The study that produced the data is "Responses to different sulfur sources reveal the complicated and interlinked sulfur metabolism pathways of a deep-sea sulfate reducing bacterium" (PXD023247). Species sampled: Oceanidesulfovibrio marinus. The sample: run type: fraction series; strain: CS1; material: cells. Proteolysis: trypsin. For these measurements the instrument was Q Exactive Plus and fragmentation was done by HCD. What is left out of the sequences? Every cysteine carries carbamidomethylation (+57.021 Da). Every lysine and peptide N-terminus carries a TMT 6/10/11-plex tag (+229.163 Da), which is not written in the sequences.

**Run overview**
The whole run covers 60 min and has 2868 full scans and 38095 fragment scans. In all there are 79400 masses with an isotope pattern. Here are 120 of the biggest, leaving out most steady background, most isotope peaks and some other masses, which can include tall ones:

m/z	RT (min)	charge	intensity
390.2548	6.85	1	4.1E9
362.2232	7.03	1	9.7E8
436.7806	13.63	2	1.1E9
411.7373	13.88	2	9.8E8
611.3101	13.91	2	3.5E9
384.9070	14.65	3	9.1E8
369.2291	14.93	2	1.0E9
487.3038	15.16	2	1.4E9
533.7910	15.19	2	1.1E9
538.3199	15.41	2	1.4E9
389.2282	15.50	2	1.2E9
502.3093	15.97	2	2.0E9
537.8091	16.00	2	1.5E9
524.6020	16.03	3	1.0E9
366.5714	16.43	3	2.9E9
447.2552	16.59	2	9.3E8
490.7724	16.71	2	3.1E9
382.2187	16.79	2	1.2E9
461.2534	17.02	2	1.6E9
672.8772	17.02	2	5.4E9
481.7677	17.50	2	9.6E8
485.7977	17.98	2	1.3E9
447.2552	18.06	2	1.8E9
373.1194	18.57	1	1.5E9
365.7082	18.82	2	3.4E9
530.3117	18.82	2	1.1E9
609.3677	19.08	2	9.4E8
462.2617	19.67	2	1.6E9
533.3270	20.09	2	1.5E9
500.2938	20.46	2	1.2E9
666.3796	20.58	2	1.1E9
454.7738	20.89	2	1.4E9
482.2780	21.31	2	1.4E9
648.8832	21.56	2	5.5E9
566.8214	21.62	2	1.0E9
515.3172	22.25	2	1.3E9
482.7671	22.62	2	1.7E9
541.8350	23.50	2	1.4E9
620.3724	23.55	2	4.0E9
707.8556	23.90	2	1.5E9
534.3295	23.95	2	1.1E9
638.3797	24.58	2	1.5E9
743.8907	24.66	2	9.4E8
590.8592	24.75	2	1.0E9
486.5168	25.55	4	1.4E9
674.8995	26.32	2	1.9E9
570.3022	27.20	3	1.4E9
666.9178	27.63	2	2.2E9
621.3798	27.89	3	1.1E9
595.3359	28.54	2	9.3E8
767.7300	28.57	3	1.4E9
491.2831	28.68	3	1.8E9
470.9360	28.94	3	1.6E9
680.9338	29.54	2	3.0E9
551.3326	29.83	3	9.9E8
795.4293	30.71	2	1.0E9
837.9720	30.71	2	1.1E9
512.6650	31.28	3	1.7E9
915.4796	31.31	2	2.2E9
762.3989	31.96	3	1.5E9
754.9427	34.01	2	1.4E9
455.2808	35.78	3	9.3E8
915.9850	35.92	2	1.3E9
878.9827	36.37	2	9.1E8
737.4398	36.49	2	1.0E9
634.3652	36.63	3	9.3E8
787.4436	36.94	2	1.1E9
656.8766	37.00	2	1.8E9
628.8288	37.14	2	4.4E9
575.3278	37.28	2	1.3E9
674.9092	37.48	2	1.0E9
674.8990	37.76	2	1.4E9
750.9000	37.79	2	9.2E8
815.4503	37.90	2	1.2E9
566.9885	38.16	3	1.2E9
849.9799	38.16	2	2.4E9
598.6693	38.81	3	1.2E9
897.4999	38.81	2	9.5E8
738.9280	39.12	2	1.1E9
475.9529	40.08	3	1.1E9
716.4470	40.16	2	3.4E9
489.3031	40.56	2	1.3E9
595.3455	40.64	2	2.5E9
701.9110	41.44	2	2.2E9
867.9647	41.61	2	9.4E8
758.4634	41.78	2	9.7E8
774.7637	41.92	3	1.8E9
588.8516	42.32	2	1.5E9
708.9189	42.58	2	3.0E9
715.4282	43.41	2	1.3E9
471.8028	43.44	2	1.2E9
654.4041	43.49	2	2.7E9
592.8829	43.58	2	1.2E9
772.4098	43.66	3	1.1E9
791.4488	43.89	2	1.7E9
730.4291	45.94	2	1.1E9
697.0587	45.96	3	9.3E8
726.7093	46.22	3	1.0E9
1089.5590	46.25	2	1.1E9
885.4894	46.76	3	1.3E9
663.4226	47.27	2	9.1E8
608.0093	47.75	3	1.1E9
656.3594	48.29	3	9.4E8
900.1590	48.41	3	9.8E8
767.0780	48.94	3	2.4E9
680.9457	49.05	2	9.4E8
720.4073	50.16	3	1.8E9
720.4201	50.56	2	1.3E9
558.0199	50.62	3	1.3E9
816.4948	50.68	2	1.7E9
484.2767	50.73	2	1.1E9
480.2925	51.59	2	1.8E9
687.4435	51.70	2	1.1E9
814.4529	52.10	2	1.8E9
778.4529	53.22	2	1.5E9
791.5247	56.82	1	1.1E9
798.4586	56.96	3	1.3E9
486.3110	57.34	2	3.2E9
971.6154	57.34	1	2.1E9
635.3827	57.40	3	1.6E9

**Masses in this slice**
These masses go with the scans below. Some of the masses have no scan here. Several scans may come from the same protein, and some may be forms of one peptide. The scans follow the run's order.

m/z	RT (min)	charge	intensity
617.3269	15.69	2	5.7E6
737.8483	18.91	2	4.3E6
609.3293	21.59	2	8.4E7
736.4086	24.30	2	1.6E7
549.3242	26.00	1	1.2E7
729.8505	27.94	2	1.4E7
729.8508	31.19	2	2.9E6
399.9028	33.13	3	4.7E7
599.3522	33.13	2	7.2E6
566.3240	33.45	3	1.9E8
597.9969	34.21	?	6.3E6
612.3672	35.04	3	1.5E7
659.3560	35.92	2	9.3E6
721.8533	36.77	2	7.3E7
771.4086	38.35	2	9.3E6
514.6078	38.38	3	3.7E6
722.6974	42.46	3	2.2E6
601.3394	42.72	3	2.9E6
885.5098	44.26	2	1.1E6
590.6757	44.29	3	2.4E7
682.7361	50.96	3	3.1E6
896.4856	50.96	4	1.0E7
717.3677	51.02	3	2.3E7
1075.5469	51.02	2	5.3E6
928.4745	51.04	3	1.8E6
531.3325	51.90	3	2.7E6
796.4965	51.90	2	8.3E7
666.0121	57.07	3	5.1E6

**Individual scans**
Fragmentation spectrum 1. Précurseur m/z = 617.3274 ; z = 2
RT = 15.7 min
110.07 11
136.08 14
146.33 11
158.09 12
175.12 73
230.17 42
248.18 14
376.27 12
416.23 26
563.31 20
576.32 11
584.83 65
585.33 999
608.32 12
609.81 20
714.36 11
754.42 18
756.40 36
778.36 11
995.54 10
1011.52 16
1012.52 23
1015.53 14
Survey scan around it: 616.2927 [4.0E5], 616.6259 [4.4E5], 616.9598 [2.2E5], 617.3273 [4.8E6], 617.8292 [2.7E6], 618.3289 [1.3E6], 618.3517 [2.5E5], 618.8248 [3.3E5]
Sequence: ADGGTM[+15.9949]PLAR
Estimated probability: 90%
Assignments: 175.12 y1, 416.23 b2, 778.36 b6, 158.09 y1-NH3, 754.42 y8-CH4SO, 714.36 b6-CH4SO, 995.54 b9-CH4SO, 585.33 precursor-CH4SO^2+, 608.32 precursor-H2O^2+, 230.17 tag ion

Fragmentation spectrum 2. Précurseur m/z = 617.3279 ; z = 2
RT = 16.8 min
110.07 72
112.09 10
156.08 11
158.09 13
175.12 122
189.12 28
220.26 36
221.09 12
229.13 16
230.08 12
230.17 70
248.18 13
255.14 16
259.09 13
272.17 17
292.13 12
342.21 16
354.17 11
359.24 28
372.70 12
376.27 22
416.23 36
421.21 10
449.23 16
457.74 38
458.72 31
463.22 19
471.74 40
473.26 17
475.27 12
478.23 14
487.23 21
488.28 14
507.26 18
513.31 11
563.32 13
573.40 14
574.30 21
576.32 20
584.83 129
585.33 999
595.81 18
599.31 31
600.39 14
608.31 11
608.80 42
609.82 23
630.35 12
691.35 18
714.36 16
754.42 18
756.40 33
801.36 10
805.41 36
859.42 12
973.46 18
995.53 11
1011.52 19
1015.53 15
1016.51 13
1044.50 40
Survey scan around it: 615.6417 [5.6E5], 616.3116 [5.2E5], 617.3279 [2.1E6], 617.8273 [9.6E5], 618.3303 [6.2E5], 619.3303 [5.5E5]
Sequence: ADGGTM[+15.9949]PLAR
Estimated probability: 90%
Assignments: 175.12 y1, 359.24 y3, 416.23 b2, 473.26 b3, 158.09 y1-NH3, 229.13 y2-NH3, 342.21 y3-NH3, 754.42 y8-CH4SO, 995.53 b9-CH4SO, 585.33 precursor-CH4SO^2+, 608.31 precursor-H2O^2+, 112.09 imm R-NH3, 230.17 tag ion

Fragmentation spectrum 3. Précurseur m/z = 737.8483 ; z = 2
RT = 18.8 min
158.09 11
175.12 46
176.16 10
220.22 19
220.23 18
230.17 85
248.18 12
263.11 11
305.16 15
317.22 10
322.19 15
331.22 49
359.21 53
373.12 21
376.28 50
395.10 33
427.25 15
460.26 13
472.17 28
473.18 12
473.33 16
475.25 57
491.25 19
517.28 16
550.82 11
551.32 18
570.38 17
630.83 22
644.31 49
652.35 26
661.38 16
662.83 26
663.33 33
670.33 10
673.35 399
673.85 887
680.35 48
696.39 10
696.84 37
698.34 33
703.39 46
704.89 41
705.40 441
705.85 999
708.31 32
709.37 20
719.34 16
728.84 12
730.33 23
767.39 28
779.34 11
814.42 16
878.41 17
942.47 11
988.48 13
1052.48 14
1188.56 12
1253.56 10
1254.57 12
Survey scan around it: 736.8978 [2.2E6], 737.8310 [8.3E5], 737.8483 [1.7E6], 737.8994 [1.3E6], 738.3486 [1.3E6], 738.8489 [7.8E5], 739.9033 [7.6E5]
Sequence: EM[+15.9949]SDAVQM[+15.9949]FR
Estimated probability: 90%
Assignments: 175.12 y1, 322.19 y2, 767.39 y6, 359.21 b1, 708.31 b4, 779.34 b5, 878.41 b6, 158.09 y1-NH3, 305.16 y2-NH3, 703.39 y6-CH4SO, 1052.48 y9-CH4SO, 644.31 b4-CH4SO, 814.42 b6-CH4SO, 942.47 b7-CH4SO, 331.22 a1, 705.85 precursor-CH4SO^2+, 728.84 precursor-H2O^2+, 230.17 tag ion

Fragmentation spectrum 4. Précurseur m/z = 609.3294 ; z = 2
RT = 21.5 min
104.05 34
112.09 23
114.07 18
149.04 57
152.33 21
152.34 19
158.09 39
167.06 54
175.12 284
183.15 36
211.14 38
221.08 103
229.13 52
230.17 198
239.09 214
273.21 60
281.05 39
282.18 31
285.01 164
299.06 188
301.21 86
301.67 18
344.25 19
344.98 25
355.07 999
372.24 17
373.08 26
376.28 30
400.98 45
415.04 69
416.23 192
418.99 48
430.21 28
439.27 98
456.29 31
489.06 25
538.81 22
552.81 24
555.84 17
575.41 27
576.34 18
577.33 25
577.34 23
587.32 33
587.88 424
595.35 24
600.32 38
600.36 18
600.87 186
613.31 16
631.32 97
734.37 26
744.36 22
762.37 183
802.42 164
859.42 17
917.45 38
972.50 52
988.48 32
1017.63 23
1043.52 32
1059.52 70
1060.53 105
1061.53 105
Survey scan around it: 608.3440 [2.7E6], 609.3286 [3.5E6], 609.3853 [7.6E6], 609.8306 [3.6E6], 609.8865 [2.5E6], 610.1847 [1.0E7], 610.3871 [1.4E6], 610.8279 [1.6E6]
Compared with scan 1, the neutral mass is about 16.00 Da lighter. Recurring here: that scan's b2 and y1. Shifted by that mass: that scan's b6 to 762.37.
Sequence: ADGGTMPLAR
Estimated probability: 99%
Assignments: 175.12 y1, 456.29 y4, 802.42 y8, 917.45 y9, 301.21 b1, 416.23 b2, 631.32 b5, 762.37 b6, 859.42 b7, 972.50 b8, 158.09 y1-NH3, 229.13 y2-NH3, 439.27 y4-NH3, 613.31 b5-H2O, 744.36 b6-H2O, 273.21 a1, 734.37 a6, 600.32 precursor-H2O^2+, 282.18 internal-PLA, 104.05 imm M, 112.09 imm R-NH3, 230.17 tag ion

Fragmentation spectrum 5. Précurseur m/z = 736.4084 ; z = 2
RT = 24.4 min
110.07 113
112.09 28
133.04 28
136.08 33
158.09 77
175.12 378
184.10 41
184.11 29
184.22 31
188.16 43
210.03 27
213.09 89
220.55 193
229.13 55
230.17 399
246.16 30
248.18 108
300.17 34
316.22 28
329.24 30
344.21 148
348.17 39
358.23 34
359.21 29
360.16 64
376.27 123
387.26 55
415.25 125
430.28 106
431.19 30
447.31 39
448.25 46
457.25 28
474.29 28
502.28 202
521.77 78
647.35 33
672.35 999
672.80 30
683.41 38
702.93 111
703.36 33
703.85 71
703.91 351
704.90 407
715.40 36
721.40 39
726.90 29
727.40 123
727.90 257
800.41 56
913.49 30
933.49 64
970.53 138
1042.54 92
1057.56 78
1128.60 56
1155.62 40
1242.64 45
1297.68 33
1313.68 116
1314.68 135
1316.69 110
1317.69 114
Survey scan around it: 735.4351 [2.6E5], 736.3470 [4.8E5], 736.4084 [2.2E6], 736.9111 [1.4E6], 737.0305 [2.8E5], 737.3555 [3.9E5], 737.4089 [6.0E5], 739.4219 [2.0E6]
Sequence: NASPNSIELAAR
Estimated probability: 99%
Assignments: 175.12 y1, 246.16 y2, 430.28 y4, 970.53 y9, 1057.56 y10, 1128.60 y11, 344.21 b1, 415.25 b2, 502.28 b3, 800.41 b6, 913.49 b7, 1042.54 b8, 1155.62 b9, 1297.68 b11, 158.09 y1-NH3, 229.13 y2-NH3, 300.17 y3-NH3, 316.22 a1, 387.26 a2, 474.29 a3, 727.40 precursor-H2O^2+, 727.90 precursor-NH3^2+, 112.09 imm R-NH3, 230.17 tag ion

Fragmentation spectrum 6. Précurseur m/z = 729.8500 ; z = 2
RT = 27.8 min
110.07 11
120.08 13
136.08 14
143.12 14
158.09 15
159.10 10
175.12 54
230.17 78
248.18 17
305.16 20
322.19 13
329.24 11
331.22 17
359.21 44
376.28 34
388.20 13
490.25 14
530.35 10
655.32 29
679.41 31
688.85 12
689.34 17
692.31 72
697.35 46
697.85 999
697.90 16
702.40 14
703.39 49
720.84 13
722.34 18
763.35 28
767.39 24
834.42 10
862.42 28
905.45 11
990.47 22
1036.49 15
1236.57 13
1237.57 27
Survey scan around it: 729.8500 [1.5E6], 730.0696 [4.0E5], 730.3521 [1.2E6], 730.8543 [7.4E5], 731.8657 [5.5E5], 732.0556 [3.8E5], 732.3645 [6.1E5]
Relative to scan 3, the neutral mass is about 16.00 Da lighter. The peaks in common include scan 3's b1, y1, y2 and y6. Moved by the same mass: scan 3's b4 to 692.31, b5 to 763.35, b6 to 862.42.
Sequence: EMSDAVQM[+15.9949]FR
Estimated probability: 99%
Assignments: 175.12 y1, 322.19 y2, 767.39 y6, 359.21 b1, 490.25 b2, 692.31 b4, 763.35 b5, 862.42 b6, 990.47 b7, 158.09 y1-NH3, 305.16 y2-NH3, 703.39 y6-CH4SO, 905.45 y8-CH4SO, 1036.49 y9-CH4SO, 331.22 a1, 834.42 a6, 697.85 precursor-CH4SO^2+, 720.84 precursor-H2O^2+, 120.08 imm F, 230.17 tag ion

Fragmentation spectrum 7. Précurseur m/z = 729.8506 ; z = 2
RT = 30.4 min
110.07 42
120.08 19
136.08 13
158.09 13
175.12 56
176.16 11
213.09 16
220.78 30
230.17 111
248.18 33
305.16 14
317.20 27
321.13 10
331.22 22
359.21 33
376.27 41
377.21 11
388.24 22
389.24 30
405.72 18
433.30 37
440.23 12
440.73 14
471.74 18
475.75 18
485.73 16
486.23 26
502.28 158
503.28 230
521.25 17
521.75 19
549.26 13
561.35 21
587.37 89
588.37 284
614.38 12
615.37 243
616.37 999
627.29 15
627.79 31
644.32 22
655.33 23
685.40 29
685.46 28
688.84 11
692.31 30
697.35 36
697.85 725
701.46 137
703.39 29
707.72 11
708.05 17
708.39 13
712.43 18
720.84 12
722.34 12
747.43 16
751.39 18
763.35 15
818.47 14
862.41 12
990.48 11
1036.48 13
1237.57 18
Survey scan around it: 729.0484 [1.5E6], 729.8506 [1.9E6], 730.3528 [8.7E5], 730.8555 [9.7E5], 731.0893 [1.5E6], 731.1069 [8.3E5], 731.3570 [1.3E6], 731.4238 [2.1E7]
The same precursor as scan 6, but 3 min later. The peaks in common include that scan's b1, b4, b5, b6, b7 and y1.
Sequence: EMSDAVQM[+15.9949]FR
Estimated probability: 90%
Assignments: 175.12 y1, 359.21 b1, 692.31 b4, 763.35 b5, 862.41 b6, 990.48 b7, 158.09 y1-NH3, 305.16 y2-NH3, 703.39 y6-CH4SO, 1036.48 y9-CH4SO, 331.22 a1, 697.85 precursor-CH4SO^2+, 720.84 precursor-H2O^2+, 120.08 imm F, 230.17 tag ion

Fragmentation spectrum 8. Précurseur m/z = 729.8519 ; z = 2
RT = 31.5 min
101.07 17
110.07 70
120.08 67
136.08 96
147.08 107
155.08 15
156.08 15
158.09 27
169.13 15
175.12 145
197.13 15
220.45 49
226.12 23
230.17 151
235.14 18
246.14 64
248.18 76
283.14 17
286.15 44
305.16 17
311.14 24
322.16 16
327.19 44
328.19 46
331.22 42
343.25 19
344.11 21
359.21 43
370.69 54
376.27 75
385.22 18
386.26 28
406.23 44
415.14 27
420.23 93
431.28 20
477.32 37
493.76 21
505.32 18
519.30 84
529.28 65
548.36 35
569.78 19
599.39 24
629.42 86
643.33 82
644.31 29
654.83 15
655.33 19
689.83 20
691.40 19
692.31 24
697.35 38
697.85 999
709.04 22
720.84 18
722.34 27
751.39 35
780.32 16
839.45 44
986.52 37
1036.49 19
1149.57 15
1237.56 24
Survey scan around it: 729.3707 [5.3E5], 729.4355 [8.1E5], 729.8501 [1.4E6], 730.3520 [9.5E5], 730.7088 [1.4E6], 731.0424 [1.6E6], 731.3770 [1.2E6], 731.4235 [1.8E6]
Relative to scan 3, this peptide measures about 15.99 Da lighter. The peaks in common include that scan's b1 and y1. Moved by the same mass: scan 3's y6 to 751.39.
Sequence: EM[+15.9949]SDAVQMFR
Estimated probability: 60%
Also possible: EMSDAVQM[+15.9949]FR 30%
The fragments leave the site open.
Assignments under the best match: 175.12 y1, 751.39 y6, 359.21 b1, 158.09 y1-NH3, 305.16 y2-NH3, 1036.49 y9-CH4SO, 529.28 b3-CH4SO, 644.31 b4-CH4SO, 331.22 a1, 697.85 precursor-CH4SO^2+, 720.84 precursor-H2O^2+, 101.07 imm Q, 120.08 imm F, 230.17 tag ion

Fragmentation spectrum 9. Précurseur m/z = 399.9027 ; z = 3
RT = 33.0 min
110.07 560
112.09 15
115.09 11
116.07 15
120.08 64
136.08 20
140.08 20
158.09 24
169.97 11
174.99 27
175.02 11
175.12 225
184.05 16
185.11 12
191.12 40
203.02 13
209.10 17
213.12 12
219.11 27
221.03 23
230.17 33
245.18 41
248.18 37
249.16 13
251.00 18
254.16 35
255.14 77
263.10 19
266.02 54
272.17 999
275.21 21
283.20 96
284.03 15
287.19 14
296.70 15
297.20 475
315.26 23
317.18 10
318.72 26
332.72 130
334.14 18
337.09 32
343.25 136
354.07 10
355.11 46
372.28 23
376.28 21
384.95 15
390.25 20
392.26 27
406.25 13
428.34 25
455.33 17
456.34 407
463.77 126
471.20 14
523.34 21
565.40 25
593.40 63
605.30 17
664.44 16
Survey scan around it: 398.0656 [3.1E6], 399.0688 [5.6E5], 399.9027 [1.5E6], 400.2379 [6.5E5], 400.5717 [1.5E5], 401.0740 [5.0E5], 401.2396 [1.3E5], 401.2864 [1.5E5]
Sequence: LLHAFDPR
Estimated probability: 99%
Assignments: 175.12 y1, 272.17 y2, 605.30 y5, 343.25 b1, 456.34 b2, 593.40 b3, 297.20 b3^2+, 664.44 b4, 332.72 b4^2+, 406.25 b5^2+, 463.77 b6^2+, 158.09 y1-NH3, 254.16 y2-H2O, 255.14 y2-NH3, 315.26 a1, 428.34 a2, 565.40 a3, 191.12 internal-AF-CO, 209.10 internal-HA, 219.11 internal-AF, 263.10 internal-FD, 334.14 internal-AFD, 471.20 internal-HAFD, 110.07 imm H, 112.09 imm R-NH3, 120.08 imm F, 230.17 tag ion

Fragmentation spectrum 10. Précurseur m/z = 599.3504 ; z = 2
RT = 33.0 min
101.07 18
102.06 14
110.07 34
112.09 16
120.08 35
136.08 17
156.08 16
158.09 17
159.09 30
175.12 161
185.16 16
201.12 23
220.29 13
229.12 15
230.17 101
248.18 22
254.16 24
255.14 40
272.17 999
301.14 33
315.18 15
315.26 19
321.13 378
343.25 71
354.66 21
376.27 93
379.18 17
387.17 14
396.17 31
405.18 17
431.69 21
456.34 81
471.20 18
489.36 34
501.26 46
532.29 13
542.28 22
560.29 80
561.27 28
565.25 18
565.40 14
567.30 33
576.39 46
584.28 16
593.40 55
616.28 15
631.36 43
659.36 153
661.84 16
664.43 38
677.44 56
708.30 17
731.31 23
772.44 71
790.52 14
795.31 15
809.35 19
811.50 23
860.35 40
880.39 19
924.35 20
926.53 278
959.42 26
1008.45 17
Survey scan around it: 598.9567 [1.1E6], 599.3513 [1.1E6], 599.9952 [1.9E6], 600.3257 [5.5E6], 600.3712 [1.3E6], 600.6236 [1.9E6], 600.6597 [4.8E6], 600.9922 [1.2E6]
The same neutral mass as scan 9, in a different charge state and at about the same time. Shared peaks include that scan's b1, b2, b3, b4, y1 and y2.
Sequence: LLHAFDPR
Estimated probability: 99%
Assignments: 175.12 y1, 272.17 y2, 343.25 b1, 456.34 b2, 593.40 b3, 664.43 b4, 811.50 b5, 926.53 b6, 158.09 y1-NH3, 254.16 y2-H2O, 255.14 y2-NH3, 315.26 a1, 565.40 a3, 471.20 internal-HAFD, 110.07 imm H, 112.09 imm R-NH3, 120.08 imm F, 230.17 tag ion
Probably mixed in: DTDM[+15.9949]TAQLTSIK, 3+, precursor 599.99. Ions: 376.27 y1, 489.36 y2, 561.27 b3, 576.39 y3, 677.44 y4, 708.30 b4, 790.52 y5, 809.35 b5, 880.39 b6, 1008.45 b7

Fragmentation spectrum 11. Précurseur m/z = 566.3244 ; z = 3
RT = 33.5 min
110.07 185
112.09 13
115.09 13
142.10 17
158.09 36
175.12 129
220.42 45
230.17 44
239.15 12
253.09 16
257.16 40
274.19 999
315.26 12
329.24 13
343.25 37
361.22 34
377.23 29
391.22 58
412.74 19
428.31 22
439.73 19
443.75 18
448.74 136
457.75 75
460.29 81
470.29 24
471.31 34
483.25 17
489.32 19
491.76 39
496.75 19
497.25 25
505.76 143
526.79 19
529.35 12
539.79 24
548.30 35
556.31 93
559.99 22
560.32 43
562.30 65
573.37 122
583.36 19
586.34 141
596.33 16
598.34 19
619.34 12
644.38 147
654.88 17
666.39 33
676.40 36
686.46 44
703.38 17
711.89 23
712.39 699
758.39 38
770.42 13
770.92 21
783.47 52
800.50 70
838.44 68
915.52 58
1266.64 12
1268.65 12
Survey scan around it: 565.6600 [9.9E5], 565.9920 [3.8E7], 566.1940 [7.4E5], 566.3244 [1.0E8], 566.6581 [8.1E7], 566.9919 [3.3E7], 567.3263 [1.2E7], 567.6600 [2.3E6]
Sequence: VVTDHDNLLVSVR isolated at M+1
Estimated probability: 99%
Assignments: 175.12 y1, 274.19 y2, 361.22 y3, 460.29 y4, 573.37 y5, 686.46 y6, 800.50 y7, 915.52 y8, 526.79 y9^2+, 1268.65 y11, 329.24 b1, 428.31 b2, 529.35 b3, 644.38 b4, 391.22 b5^2+, 448.74 b6^2+, 505.76 b7^2+, 562.30 b8^2+, 711.89 b11^2+, 158.09 y1-NH3, 257.16 y2-NH3, 783.47 y7-NH3, 439.73 b6-H2O^2+, 496.75 b7-H2O^2+, 497.25 b7-NH3^2+, 703.38 b11-NH3^2+, 559.99 precursor-H2O^3+, 560.32 precursor-NH3^3+, 253.09 internal-DH, 110.07 imm H, 112.09 imm R-NH3, 230.17 tag ion, 712.39 b11^2+ M+1

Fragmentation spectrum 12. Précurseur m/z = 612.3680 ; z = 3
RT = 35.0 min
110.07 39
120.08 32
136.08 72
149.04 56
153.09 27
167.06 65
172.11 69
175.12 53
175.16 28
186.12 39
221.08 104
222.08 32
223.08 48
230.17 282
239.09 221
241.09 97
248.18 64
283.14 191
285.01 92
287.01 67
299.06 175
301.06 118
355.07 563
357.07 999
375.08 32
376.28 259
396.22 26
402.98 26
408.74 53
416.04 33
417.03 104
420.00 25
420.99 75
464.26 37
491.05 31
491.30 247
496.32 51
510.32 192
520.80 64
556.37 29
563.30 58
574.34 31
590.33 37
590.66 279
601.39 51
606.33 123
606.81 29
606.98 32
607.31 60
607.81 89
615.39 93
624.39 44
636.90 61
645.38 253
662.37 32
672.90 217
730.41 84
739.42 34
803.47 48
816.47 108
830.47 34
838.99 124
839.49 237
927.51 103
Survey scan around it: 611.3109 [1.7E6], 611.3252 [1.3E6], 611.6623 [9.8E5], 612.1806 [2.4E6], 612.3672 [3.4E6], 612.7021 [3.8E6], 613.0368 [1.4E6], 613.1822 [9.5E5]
Sequence: GFEVKPLN[+0.9840]DK
Estimated probability: 99%
Assignments: 376.28 y1, 491.30 y2, 606.33 y3, 816.47 y5, 636.90 y7^2+, 563.30 b3, 662.37 b4, 510.32 b5^2+, 615.39 b7^2+, 672.90 b8^2+, 730.41 b9^2+, 120.08 imm F, 230.17 tag ion

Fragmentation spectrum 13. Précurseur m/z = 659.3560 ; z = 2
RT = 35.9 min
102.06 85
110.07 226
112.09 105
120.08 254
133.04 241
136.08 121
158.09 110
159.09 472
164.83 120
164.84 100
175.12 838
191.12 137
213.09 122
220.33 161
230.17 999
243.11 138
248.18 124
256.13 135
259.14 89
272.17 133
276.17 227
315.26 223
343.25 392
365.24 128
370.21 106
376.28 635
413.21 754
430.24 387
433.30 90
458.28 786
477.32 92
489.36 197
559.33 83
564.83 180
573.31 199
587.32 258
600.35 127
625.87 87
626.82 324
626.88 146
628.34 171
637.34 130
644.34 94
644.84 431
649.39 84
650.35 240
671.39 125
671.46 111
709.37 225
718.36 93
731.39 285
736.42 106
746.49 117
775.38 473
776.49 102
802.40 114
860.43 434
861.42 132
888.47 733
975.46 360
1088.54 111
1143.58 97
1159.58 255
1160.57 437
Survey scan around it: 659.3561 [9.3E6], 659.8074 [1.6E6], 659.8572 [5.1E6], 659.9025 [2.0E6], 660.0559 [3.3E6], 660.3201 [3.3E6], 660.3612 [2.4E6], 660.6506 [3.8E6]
Sequence: LDEMGLPGTR
Estimated probability: 99%
Assignments: 175.12 y1, 276.17 y2, 430.24 y4, 600.35 y6, 731.39 y7, 860.43 y8, 975.46 y9, 343.25 b1, 458.28 b2, 587.32 b3, 718.36 b4, 775.38 b5, 888.47 b6, 158.09 y1-NH3, 259.14 y2-NH3, 413.21 y4-NH3, 315.26 a1, 559.33 a3, 650.35 precursor-H2O^2+, 256.13 internal-PGT, 102.06 imm E, 112.09 imm R-NH3, 230.17 tag ion

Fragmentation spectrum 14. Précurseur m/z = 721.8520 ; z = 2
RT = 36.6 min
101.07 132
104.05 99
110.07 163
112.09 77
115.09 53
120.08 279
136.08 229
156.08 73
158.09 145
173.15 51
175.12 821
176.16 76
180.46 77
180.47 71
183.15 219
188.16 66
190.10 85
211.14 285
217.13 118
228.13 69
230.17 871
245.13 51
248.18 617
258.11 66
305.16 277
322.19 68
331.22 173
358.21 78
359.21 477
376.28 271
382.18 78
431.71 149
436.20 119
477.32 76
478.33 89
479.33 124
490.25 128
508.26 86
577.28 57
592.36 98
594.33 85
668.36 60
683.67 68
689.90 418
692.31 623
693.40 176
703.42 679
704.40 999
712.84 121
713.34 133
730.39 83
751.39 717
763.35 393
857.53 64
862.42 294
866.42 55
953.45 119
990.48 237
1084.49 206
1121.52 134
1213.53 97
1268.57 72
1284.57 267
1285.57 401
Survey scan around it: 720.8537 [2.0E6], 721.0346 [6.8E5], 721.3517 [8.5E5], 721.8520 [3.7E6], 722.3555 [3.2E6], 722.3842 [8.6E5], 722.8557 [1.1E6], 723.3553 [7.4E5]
Compared with scan 6, this peptide measures about 16.00 Da lighter. The peaks in common include scan 6's b1, b2, b4, b5, b6, b7, y1 and y2. Moved by the same mass: that scan's y6 to 751.39.
Sequence: EMSDAVQMFR
Estimated probability: 99%
Assignments: 175.12 y1, 322.19 y2, 751.39 y6, 866.42 y7, 953.45 y8, 1084.49 y9, 359.21 b1, 490.25 b2, 577.28 b3, 692.31 b4, 763.35 b5, 862.42 b6, 990.48 b7, 1121.52 b8, 158.09 y1-NH3, 305.16 y2-NH3, 436.20 y3-NH3, 331.22 a1, 712.84 precursor-H2O^2+, 713.34 precursor-NH3^2+, 228.13 internal-VQ, 101.07 imm Q, 104.05 imm M, 112.09 imm R-NH3, 120.08 imm F, 230.17 tag ion

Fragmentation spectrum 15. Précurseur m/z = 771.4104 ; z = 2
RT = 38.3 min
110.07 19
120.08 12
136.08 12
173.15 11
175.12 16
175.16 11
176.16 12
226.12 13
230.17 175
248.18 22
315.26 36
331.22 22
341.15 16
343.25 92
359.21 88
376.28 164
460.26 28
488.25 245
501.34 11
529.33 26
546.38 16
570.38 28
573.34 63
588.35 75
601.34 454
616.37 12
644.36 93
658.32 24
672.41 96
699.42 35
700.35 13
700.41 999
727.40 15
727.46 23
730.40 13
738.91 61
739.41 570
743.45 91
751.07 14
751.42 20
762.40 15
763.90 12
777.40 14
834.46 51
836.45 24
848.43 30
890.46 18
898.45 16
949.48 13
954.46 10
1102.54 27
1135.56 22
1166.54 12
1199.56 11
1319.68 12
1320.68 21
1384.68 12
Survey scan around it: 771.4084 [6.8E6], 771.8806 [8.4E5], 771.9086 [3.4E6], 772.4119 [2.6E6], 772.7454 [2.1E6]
Sequence: LWDM[+15.9949]YPDK
Estimated probability: 90%
Assignments: 376.28 y1, 588.35 y3, 751.42 y4, 898.45 y5, 1199.56 y7, 343.25 b1, 529.33 b2, 644.36 b3, 954.46 b5, 1166.54 b7, 834.46 y5-CH4SO, 949.48 y6-CH4SO, 1135.56 y7-CH4SO, 727.40 b4-CH4SO, 890.46 b5-CH4SO, 1102.54 b7-CH4SO, 315.26 a1, 501.34 a2, 616.37 a3, 739.41 precursor-CH4SO^2+, 762.40 precursor-H2O^2+, 136.08 imm Y, 230.17 tag ion

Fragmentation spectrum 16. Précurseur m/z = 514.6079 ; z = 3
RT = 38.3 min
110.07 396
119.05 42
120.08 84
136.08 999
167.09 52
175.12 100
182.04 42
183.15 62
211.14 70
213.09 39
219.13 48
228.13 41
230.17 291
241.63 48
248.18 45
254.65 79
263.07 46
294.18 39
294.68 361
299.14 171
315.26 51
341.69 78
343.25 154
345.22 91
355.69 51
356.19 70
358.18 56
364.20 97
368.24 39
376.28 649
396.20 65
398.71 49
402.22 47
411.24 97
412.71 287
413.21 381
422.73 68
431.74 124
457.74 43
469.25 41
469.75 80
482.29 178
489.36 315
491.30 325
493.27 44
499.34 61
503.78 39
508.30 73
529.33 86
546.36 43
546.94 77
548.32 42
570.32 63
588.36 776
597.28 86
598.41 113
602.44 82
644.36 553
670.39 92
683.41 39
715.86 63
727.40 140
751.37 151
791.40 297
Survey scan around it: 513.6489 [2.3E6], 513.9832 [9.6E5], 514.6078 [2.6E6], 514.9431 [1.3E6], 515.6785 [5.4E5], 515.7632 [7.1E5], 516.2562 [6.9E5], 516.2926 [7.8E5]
Same neutral mass as scan 15, in a different charge state and at about the same time. Shared peaks include that scan's b1, b2, b3, y1 and y3.
Sequence: LWDM[+15.9949]YPDK
Estimated probability: 99%
Assignments: 376.28 y1, 491.30 y2, 588.36 y3, 294.68 y3^2+, 343.25 b1, 529.33 b2, 644.36 b3, 791.40 b4, 727.40 b4-CH4SO, 315.26 a1, 493.27 precursor-CH4SO^3+, 213.09 internal-PD, 263.07 internal-DM[+15.9949], 136.08 imm Y, 230.17 tag ion

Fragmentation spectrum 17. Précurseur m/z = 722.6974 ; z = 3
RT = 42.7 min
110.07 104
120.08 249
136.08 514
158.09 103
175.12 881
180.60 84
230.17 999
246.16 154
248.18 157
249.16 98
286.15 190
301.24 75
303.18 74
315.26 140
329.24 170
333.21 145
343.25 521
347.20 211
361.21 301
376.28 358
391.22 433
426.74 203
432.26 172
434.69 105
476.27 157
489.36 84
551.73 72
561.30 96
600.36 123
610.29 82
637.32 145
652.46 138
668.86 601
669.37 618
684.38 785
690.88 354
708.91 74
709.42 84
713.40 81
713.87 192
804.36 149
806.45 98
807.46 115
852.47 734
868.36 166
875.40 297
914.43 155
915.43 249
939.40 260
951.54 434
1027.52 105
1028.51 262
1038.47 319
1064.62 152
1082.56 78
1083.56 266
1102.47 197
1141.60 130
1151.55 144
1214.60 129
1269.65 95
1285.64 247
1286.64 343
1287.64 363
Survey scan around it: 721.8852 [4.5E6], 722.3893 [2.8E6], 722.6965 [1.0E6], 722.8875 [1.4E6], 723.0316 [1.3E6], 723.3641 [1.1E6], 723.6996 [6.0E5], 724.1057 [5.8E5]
Sequence: IPEDPAVIYAM[+15.9949]CESVAR
Estimated probability: 99%
Assignments: 175.12 y1, 246.16 y2, 432.26 y4, 561.30 y5, 868.36 y7, 434.69 y7^2+, 939.40 y8, 1102.47 y9, 551.73 y9^2+, 343.25 b1, 684.38 b4, 852.47 b6, 951.54 b7, 1064.62 b8, 158.09 y1-NH3, 804.36 y7-CH4SO, 875.40 y8-CH4SO, 1038.47 y9-CH4SO, 1151.55 y10-CH4SO, 315.26 a1, 136.08 imm Y, 230.17 tag ion
Probably mixed in: MFEYNLIQR, 2+, precursor 721.89. Ions: 303.18 y2, 637.32 b3, 806.45 y6, 914.43 b5, 1027.52 b6, 1082.56 y8

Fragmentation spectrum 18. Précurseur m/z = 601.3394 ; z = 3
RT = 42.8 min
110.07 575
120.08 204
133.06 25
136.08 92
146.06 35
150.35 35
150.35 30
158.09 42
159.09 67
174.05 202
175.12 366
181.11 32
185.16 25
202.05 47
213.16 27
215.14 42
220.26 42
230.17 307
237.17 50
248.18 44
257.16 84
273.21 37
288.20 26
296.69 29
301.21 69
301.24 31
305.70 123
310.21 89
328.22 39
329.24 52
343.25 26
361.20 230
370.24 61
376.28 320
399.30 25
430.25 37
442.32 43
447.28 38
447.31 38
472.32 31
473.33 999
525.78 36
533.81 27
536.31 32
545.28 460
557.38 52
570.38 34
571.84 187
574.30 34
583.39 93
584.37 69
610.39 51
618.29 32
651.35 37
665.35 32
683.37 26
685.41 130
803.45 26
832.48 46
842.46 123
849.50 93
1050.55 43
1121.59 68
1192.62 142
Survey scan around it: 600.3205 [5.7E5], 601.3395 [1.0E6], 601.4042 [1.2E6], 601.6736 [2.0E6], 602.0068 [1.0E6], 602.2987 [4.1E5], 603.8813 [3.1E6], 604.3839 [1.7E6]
Sequence: VLQDFW[+31.9898]AAHPK
Estimated probability: 90%
Assignments: 376.28 y1, 473.33 y2, 237.17 y2^2+, 610.39 y3, 305.70 y3^2+, 329.24 b1, 442.32 b2, 570.38 b3, 685.41 b4, 832.48 b5, 1050.55 b6, 1121.59 b7, 1192.62 b8, 665.35 b9^2+, 301.24 a1, 110.07 imm H, 120.08 imm F, 159.09 imm W, 230.17 tag ion

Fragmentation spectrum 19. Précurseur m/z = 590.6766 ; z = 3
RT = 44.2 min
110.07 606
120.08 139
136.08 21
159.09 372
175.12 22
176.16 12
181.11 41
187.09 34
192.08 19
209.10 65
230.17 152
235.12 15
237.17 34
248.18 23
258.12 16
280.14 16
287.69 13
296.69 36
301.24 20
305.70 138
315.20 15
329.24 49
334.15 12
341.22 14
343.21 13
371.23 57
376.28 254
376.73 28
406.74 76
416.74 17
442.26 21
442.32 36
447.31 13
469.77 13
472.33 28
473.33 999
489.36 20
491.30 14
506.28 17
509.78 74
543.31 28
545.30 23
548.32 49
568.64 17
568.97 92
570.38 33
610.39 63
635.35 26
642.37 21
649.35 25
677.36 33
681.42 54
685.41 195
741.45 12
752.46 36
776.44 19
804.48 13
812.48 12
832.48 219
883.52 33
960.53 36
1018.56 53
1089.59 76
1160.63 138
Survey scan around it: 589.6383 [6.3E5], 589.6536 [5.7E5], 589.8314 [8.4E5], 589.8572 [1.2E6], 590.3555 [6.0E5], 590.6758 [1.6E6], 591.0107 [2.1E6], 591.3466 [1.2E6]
Against scan 18, this peptide measures about 31.99 Da lighter. The peaks in common include that scan's b3, b4, b5, y1, y2, y2^2+, y3 and y3^2+. Shifted by that mass, divided by the ion's charge: scan 18's b6 to 1018.56, b7 to 1089.59, b8 to 1160.63, b9^2+ to 649.35.
Sequence: VLQDFWAAHPK
Estimated probability: 99%
Assignments: 376.28 y1, 473.33 y2, 237.17 y2^2+, 610.39 y3, 305.70 y3^2+, 681.42 y4, 341.22 y4^2+, 752.46 y5, 376.73 y5^2+, 469.77 y6^2+, 543.31 y7^2+, 329.24 b1, 442.32 b2, 570.38 b3, 685.41 b4, 832.48 b5, 1018.56 b6, 1089.59 b7, 1160.63 b8, 649.35 b9^2+, 301.24 a1, 804.48 a5, 181.11 internal-AH-CO, 209.10 internal-AH, 235.12 internal-HP, 258.12 internal-WA, 280.14 internal-AAH, 334.15 internal-FW, 110.07 imm H, 120.08 imm F, 159.09 imm W, 230.17 tag ion

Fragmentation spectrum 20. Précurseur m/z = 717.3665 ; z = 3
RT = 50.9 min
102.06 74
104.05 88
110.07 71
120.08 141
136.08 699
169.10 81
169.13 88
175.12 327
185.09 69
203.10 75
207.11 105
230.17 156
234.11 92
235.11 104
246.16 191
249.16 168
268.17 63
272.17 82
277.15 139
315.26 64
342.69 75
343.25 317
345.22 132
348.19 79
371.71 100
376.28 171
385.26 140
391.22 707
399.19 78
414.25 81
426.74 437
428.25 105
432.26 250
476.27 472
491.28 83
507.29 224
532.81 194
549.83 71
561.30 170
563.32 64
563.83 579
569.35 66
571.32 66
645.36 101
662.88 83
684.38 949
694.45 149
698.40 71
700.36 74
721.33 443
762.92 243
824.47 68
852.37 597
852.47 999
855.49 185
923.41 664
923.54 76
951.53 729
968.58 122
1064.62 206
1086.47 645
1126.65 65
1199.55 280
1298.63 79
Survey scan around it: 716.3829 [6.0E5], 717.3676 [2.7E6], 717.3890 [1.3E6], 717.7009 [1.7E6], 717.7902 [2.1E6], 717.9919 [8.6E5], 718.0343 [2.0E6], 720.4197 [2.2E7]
Compared with scan 17, the neutral mass is about 15.99 Da lighter. Shared peaks include scan 17's b4, b6, b7, b8, y1, y2, y4 and y5. Shifted by that mass: scan 17's y7 to 852.37, y8 to 923.41, y9 to 1086.47.
Sequence: IPEDPAVIYAMCESVAR
Estimated probability: 99%
Assignments: 175.12 y1, 246.16 y2, 345.22 y3, 432.26 y4, 561.30 y5, 721.33 y6, 852.37 y7, 923.41 y8, 1086.47 y9, 1199.55 y10, 1298.63 y11, 343.25 b1, 569.35 b3, 684.38 b4, 852.47 b6, 951.53 b7, 1064.62 b8, 315.26 a1, 824.47 a6, 923.54 a7, 169.10 internal-PA, 207.11 internal-YA-CO, 235.11 internal-YA, 249.16 internal-IY-CO, 268.17 internal-PAV, 277.15 internal-IY, 348.19 internal-IYA, 102.06 imm E, 104.05 imm M, 136.08 imm Y, 230.17 tag ion

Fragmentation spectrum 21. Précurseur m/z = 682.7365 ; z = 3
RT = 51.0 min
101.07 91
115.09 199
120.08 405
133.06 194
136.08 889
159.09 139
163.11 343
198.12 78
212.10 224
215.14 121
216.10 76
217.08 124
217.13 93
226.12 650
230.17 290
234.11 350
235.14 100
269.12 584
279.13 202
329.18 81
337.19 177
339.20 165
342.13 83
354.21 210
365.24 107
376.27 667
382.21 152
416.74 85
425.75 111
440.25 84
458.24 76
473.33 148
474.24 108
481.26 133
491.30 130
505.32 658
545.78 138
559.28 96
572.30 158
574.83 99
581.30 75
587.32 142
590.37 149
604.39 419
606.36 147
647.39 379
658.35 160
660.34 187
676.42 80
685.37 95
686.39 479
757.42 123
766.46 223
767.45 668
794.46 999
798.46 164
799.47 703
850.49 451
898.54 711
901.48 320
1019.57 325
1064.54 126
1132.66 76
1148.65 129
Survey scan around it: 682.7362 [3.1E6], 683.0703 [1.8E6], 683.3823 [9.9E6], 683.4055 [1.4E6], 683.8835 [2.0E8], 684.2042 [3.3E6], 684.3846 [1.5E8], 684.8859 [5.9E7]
Sequence: EDLVLVPNGIYVEK
Estimated probability: 99%
Assignments: 376.27 y1, 505.32 y2, 604.39 y3, 767.45 y4, 1148.65 y8, 574.83 y8^2+, 474.24 b2, 587.32 b3, 686.39 b4, 799.47 b5, 898.54 b6, 269.12 internal-PNG, 382.21 internal-PNGI, 136.08 imm Y, 230.17 tag ion

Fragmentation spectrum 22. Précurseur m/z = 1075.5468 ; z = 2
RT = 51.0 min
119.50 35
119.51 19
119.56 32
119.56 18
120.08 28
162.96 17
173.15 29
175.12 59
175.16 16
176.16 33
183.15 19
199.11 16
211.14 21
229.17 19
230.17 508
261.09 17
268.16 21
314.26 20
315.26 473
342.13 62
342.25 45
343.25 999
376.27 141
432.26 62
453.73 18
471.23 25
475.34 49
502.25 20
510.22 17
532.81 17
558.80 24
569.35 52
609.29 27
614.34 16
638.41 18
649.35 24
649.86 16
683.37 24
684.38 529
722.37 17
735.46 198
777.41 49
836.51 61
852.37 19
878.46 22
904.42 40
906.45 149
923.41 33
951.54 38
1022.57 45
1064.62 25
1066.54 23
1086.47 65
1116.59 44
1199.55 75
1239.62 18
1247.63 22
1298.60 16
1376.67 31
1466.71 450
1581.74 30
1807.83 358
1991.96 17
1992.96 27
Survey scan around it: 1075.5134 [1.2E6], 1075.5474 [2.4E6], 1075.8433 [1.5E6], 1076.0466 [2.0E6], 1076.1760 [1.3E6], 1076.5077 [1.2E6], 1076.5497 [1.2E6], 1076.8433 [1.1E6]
Same neutral mass as scan 20, at another charge and at about the same time. The peaks in common include that scan's b7, b8, y1, y4, y7, y8, y9 and y10.
Sequence: IPEDPAVIYAMCESVAR
Estimated probability: 99%
Assignments: 175.12 y1, 432.26 y4, 852.37 y7, 923.41 y8, 1086.47 y9, 1199.55 y10, 1466.71 y13, 1581.74 y14, 1807.83 y16, 904.42 y16^2+, 343.25 b1, 569.35 b3, 684.38 b4, 951.54 b7, 1064.62 b8, 315.26 a1, 1066.54 precursor-H2O^2+, 268.16 internal-PAV, 342.13 internal-PED, 510.22 internal-PEDPA, 609.29 internal-PEDPAV, 230.17 tag ion

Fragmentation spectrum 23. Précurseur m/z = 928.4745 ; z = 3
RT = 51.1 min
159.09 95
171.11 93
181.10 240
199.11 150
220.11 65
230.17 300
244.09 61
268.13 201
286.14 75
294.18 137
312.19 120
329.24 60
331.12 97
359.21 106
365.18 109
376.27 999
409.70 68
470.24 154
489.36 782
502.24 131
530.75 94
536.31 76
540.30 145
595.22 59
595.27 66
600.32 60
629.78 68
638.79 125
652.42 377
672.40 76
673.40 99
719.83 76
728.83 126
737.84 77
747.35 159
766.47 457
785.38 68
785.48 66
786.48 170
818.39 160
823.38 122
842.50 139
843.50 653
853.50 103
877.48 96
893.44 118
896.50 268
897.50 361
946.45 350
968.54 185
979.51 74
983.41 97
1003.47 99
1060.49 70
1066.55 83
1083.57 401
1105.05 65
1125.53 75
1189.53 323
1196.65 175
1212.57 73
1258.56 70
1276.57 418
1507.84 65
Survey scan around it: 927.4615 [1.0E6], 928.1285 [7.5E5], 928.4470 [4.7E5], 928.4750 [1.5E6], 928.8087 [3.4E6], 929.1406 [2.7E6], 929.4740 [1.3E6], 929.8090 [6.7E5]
Sequence: EGPSM[+15.9949]AQGGESPTLIDAMNYLK
Estimated probability: 99%
Assignments: 376.27 y1, 489.36 y2, 652.42 y3, 766.47 y4, 897.50 y5, 968.54 y6, 1083.57 y7, 1196.65 y8, 1507.84 y11, 359.21 b1, 600.32 b4, 747.35 b5, 818.39 b6, 946.45 b7, 1003.47 b8, 1060.49 b9, 1189.53 b10, 1276.57 b11, 1066.55 y7-NH3, 1125.53 b10-CH4SO, 1212.57 b11-CH4SO, 1258.56 b11-H2O, 171.11 internal-PT-CO, 181.10 internal-PT-H2O, 199.11 internal-PT, 244.09 internal-GGE, 268.13 internal-SPT-H2O, 286.14 internal-SPT, 294.18 internal-PTL-H2O, 312.19 internal-PTL, 331.12 internal-GGES, 540.30 internal-PTLID, 230.17 tag ion

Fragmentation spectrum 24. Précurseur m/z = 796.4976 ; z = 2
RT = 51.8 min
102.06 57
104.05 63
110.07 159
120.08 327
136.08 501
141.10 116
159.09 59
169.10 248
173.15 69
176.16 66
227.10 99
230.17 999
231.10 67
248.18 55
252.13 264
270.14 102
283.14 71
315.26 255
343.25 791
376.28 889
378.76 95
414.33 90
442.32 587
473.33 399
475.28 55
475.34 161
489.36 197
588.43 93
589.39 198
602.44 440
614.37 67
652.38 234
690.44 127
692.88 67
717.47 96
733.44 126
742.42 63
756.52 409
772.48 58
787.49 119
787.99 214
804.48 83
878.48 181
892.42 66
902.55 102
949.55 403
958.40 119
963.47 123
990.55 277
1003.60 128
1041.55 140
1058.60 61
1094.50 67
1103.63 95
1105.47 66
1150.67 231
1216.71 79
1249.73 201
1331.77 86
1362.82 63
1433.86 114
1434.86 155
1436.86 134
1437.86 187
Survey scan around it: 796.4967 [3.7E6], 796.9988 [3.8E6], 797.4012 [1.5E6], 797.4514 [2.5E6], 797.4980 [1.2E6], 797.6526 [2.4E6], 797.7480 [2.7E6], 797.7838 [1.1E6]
Sequence: LVFTNADLLK
Estimated probability: 99%
Assignments: 376.28 y1, 489.36 y2, 602.44 y3, 717.47 y4, 902.55 y6, 1003.60 y7, 1150.67 y8, 1249.73 y9, 343.25 b1, 442.32 b2, 589.39 b3, 690.44 b4, 804.48 b5, 990.55 b7, 1103.63 b8, 1216.71 b9, 315.26 a1, 414.33 a2, 787.49 precursor-H2O^2+, 787.99 precursor-NH3^2+, 120.08 imm F, 230.17 tag ion
Probably mixed in: TDM[+15.9949]SDYFTEADIPALVK, 3+, precursor 797.41. Ions: 475.34 y2, 588.43 y3, 756.52 y5, 958.40 b6, 1105.47 b7

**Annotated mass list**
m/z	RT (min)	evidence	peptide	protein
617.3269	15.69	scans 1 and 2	ADGGTM[+15.9949]PLAR	Hydantoinase/oxoprolinase family protein (A0A6P1ZMB1)
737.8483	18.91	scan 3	EM[+15.9949]SDAVQM[+15.9949]FR	Hydantoinase/oxoprolinase family protein (A0A6P1ZMB1)
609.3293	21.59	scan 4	ADGGTMPLAR	Hydantoinase/oxoprolinase family protein (A0A6P1ZMB1)
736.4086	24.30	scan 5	NASPNSIELAAR	Glycosyltransferase family 1 protein (A0A6P1ZP45)
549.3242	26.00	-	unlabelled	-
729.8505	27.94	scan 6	EMSDAVQM[+15.9949]FR	Hydantoinase/oxoprolinase family protein (A0A6P1ZMB1)
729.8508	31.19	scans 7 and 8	EMSDAVQM[+15.9949]FR	Hydantoinase/oxoprolinase family protein (A0A6P1ZMB1)
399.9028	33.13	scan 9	LLHAFDPR	MoxR family ATPase (A0ABX6NEF7)
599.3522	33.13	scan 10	LLHAFDPR	MoxR family ATPase (A0ABX6NEF7)
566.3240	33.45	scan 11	VVTDHDNLLVSVR isolated at M+1	Hydantoinase/oxoprolinase family protein (A0A6P1ZMB1)
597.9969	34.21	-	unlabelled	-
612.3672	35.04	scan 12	GFEVKPLN[+0.9840]DK	Hydantoinase/oxoprolinase family protein (A0A6P1ZMB1)
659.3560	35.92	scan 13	LDEMGLPGTR	Hydantoinase/oxoprolinase family protein (A0A6P1ZMB1)
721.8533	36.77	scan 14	EMSDAVQMFR	Hydantoinase/oxoprolinase family protein (A0A6P1ZMB1)
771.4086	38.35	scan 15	LWDM[+15.9949]YPDK	Hydantoinase/oxoprolinase family protein (A0A6P1ZMB1)
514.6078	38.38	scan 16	LWDM[+15.9949]YPDK	Hydantoinase/oxoprolinase family protein (A0A6P1ZMB1)
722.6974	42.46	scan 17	IPEDPAVIYAM[+15.9949]CESVAR	MoxR family ATPase (A0ABX6NEF7)
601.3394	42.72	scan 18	VLQDFW[+31.9898]AAHPK	Glycosyltransferase family 1 protein (A0A6P1ZP45)
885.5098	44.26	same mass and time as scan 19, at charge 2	VLQDFWAAHPK	Glycosyltransferase family 1 protein (A0A6P1ZP45)
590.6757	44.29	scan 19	VLQDFWAAHPK	Glycosyltransferase family 1 protein (A0A6P1ZP45)
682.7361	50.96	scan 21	EDLVLVPNGIYVEK	Glycosyltransferase family 1 protein (A0A6P1ZP45)
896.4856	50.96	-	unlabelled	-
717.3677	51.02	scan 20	IPEDPAVIYAMCESVAR	MoxR family ATPase (A0ABX6NEF7)
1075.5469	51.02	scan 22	IPEDPAVIYAMCESVAR	MoxR family ATPase (A0ABX6NEF7)
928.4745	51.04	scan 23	EGPSM[+15.9949]AQGGESPTLIDAMNYLK	Hydantoinase/oxoprolinase family protein (A0A6P1ZMB1)
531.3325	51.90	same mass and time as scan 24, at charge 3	LVFTNADLLK	Glycosyltransferase family 1 protein (A0A6P1ZP45)
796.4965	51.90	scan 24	LVFTNADLLK	Glycosyltransferase family 1 protein (A0A6P1ZP45)
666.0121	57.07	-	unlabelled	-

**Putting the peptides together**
- Scans 1, 2, 3, 4, 6, 7, 8, 11, 12, 13, 14, 15, 16 and 23: 7 peptides of Hydantoinase/oxoprolinase family protein (DQK91_07340, A0A6P1ZMB1). These scans cover residues 28-40, 109-128, 217-226, 323-344, 364-371 and 505-514 of its 553 residues.
- Scans 5, 18, 19, 21 and 24: 4 peptides of Glycosyltransferase family 1 protein (DQK91_05445, A0A6P1ZP45). These scans cover residues 65-76, 138-151, 165-174 and 185-195 of its 343 residues.
- Scans 9, 10, 17, 20 and 22: 2 peptides of MoxR family ATPase (E8L03_08680, A0ABX6NEF7). These scans cover residues 181-188 and 257-273 of its 328 residues.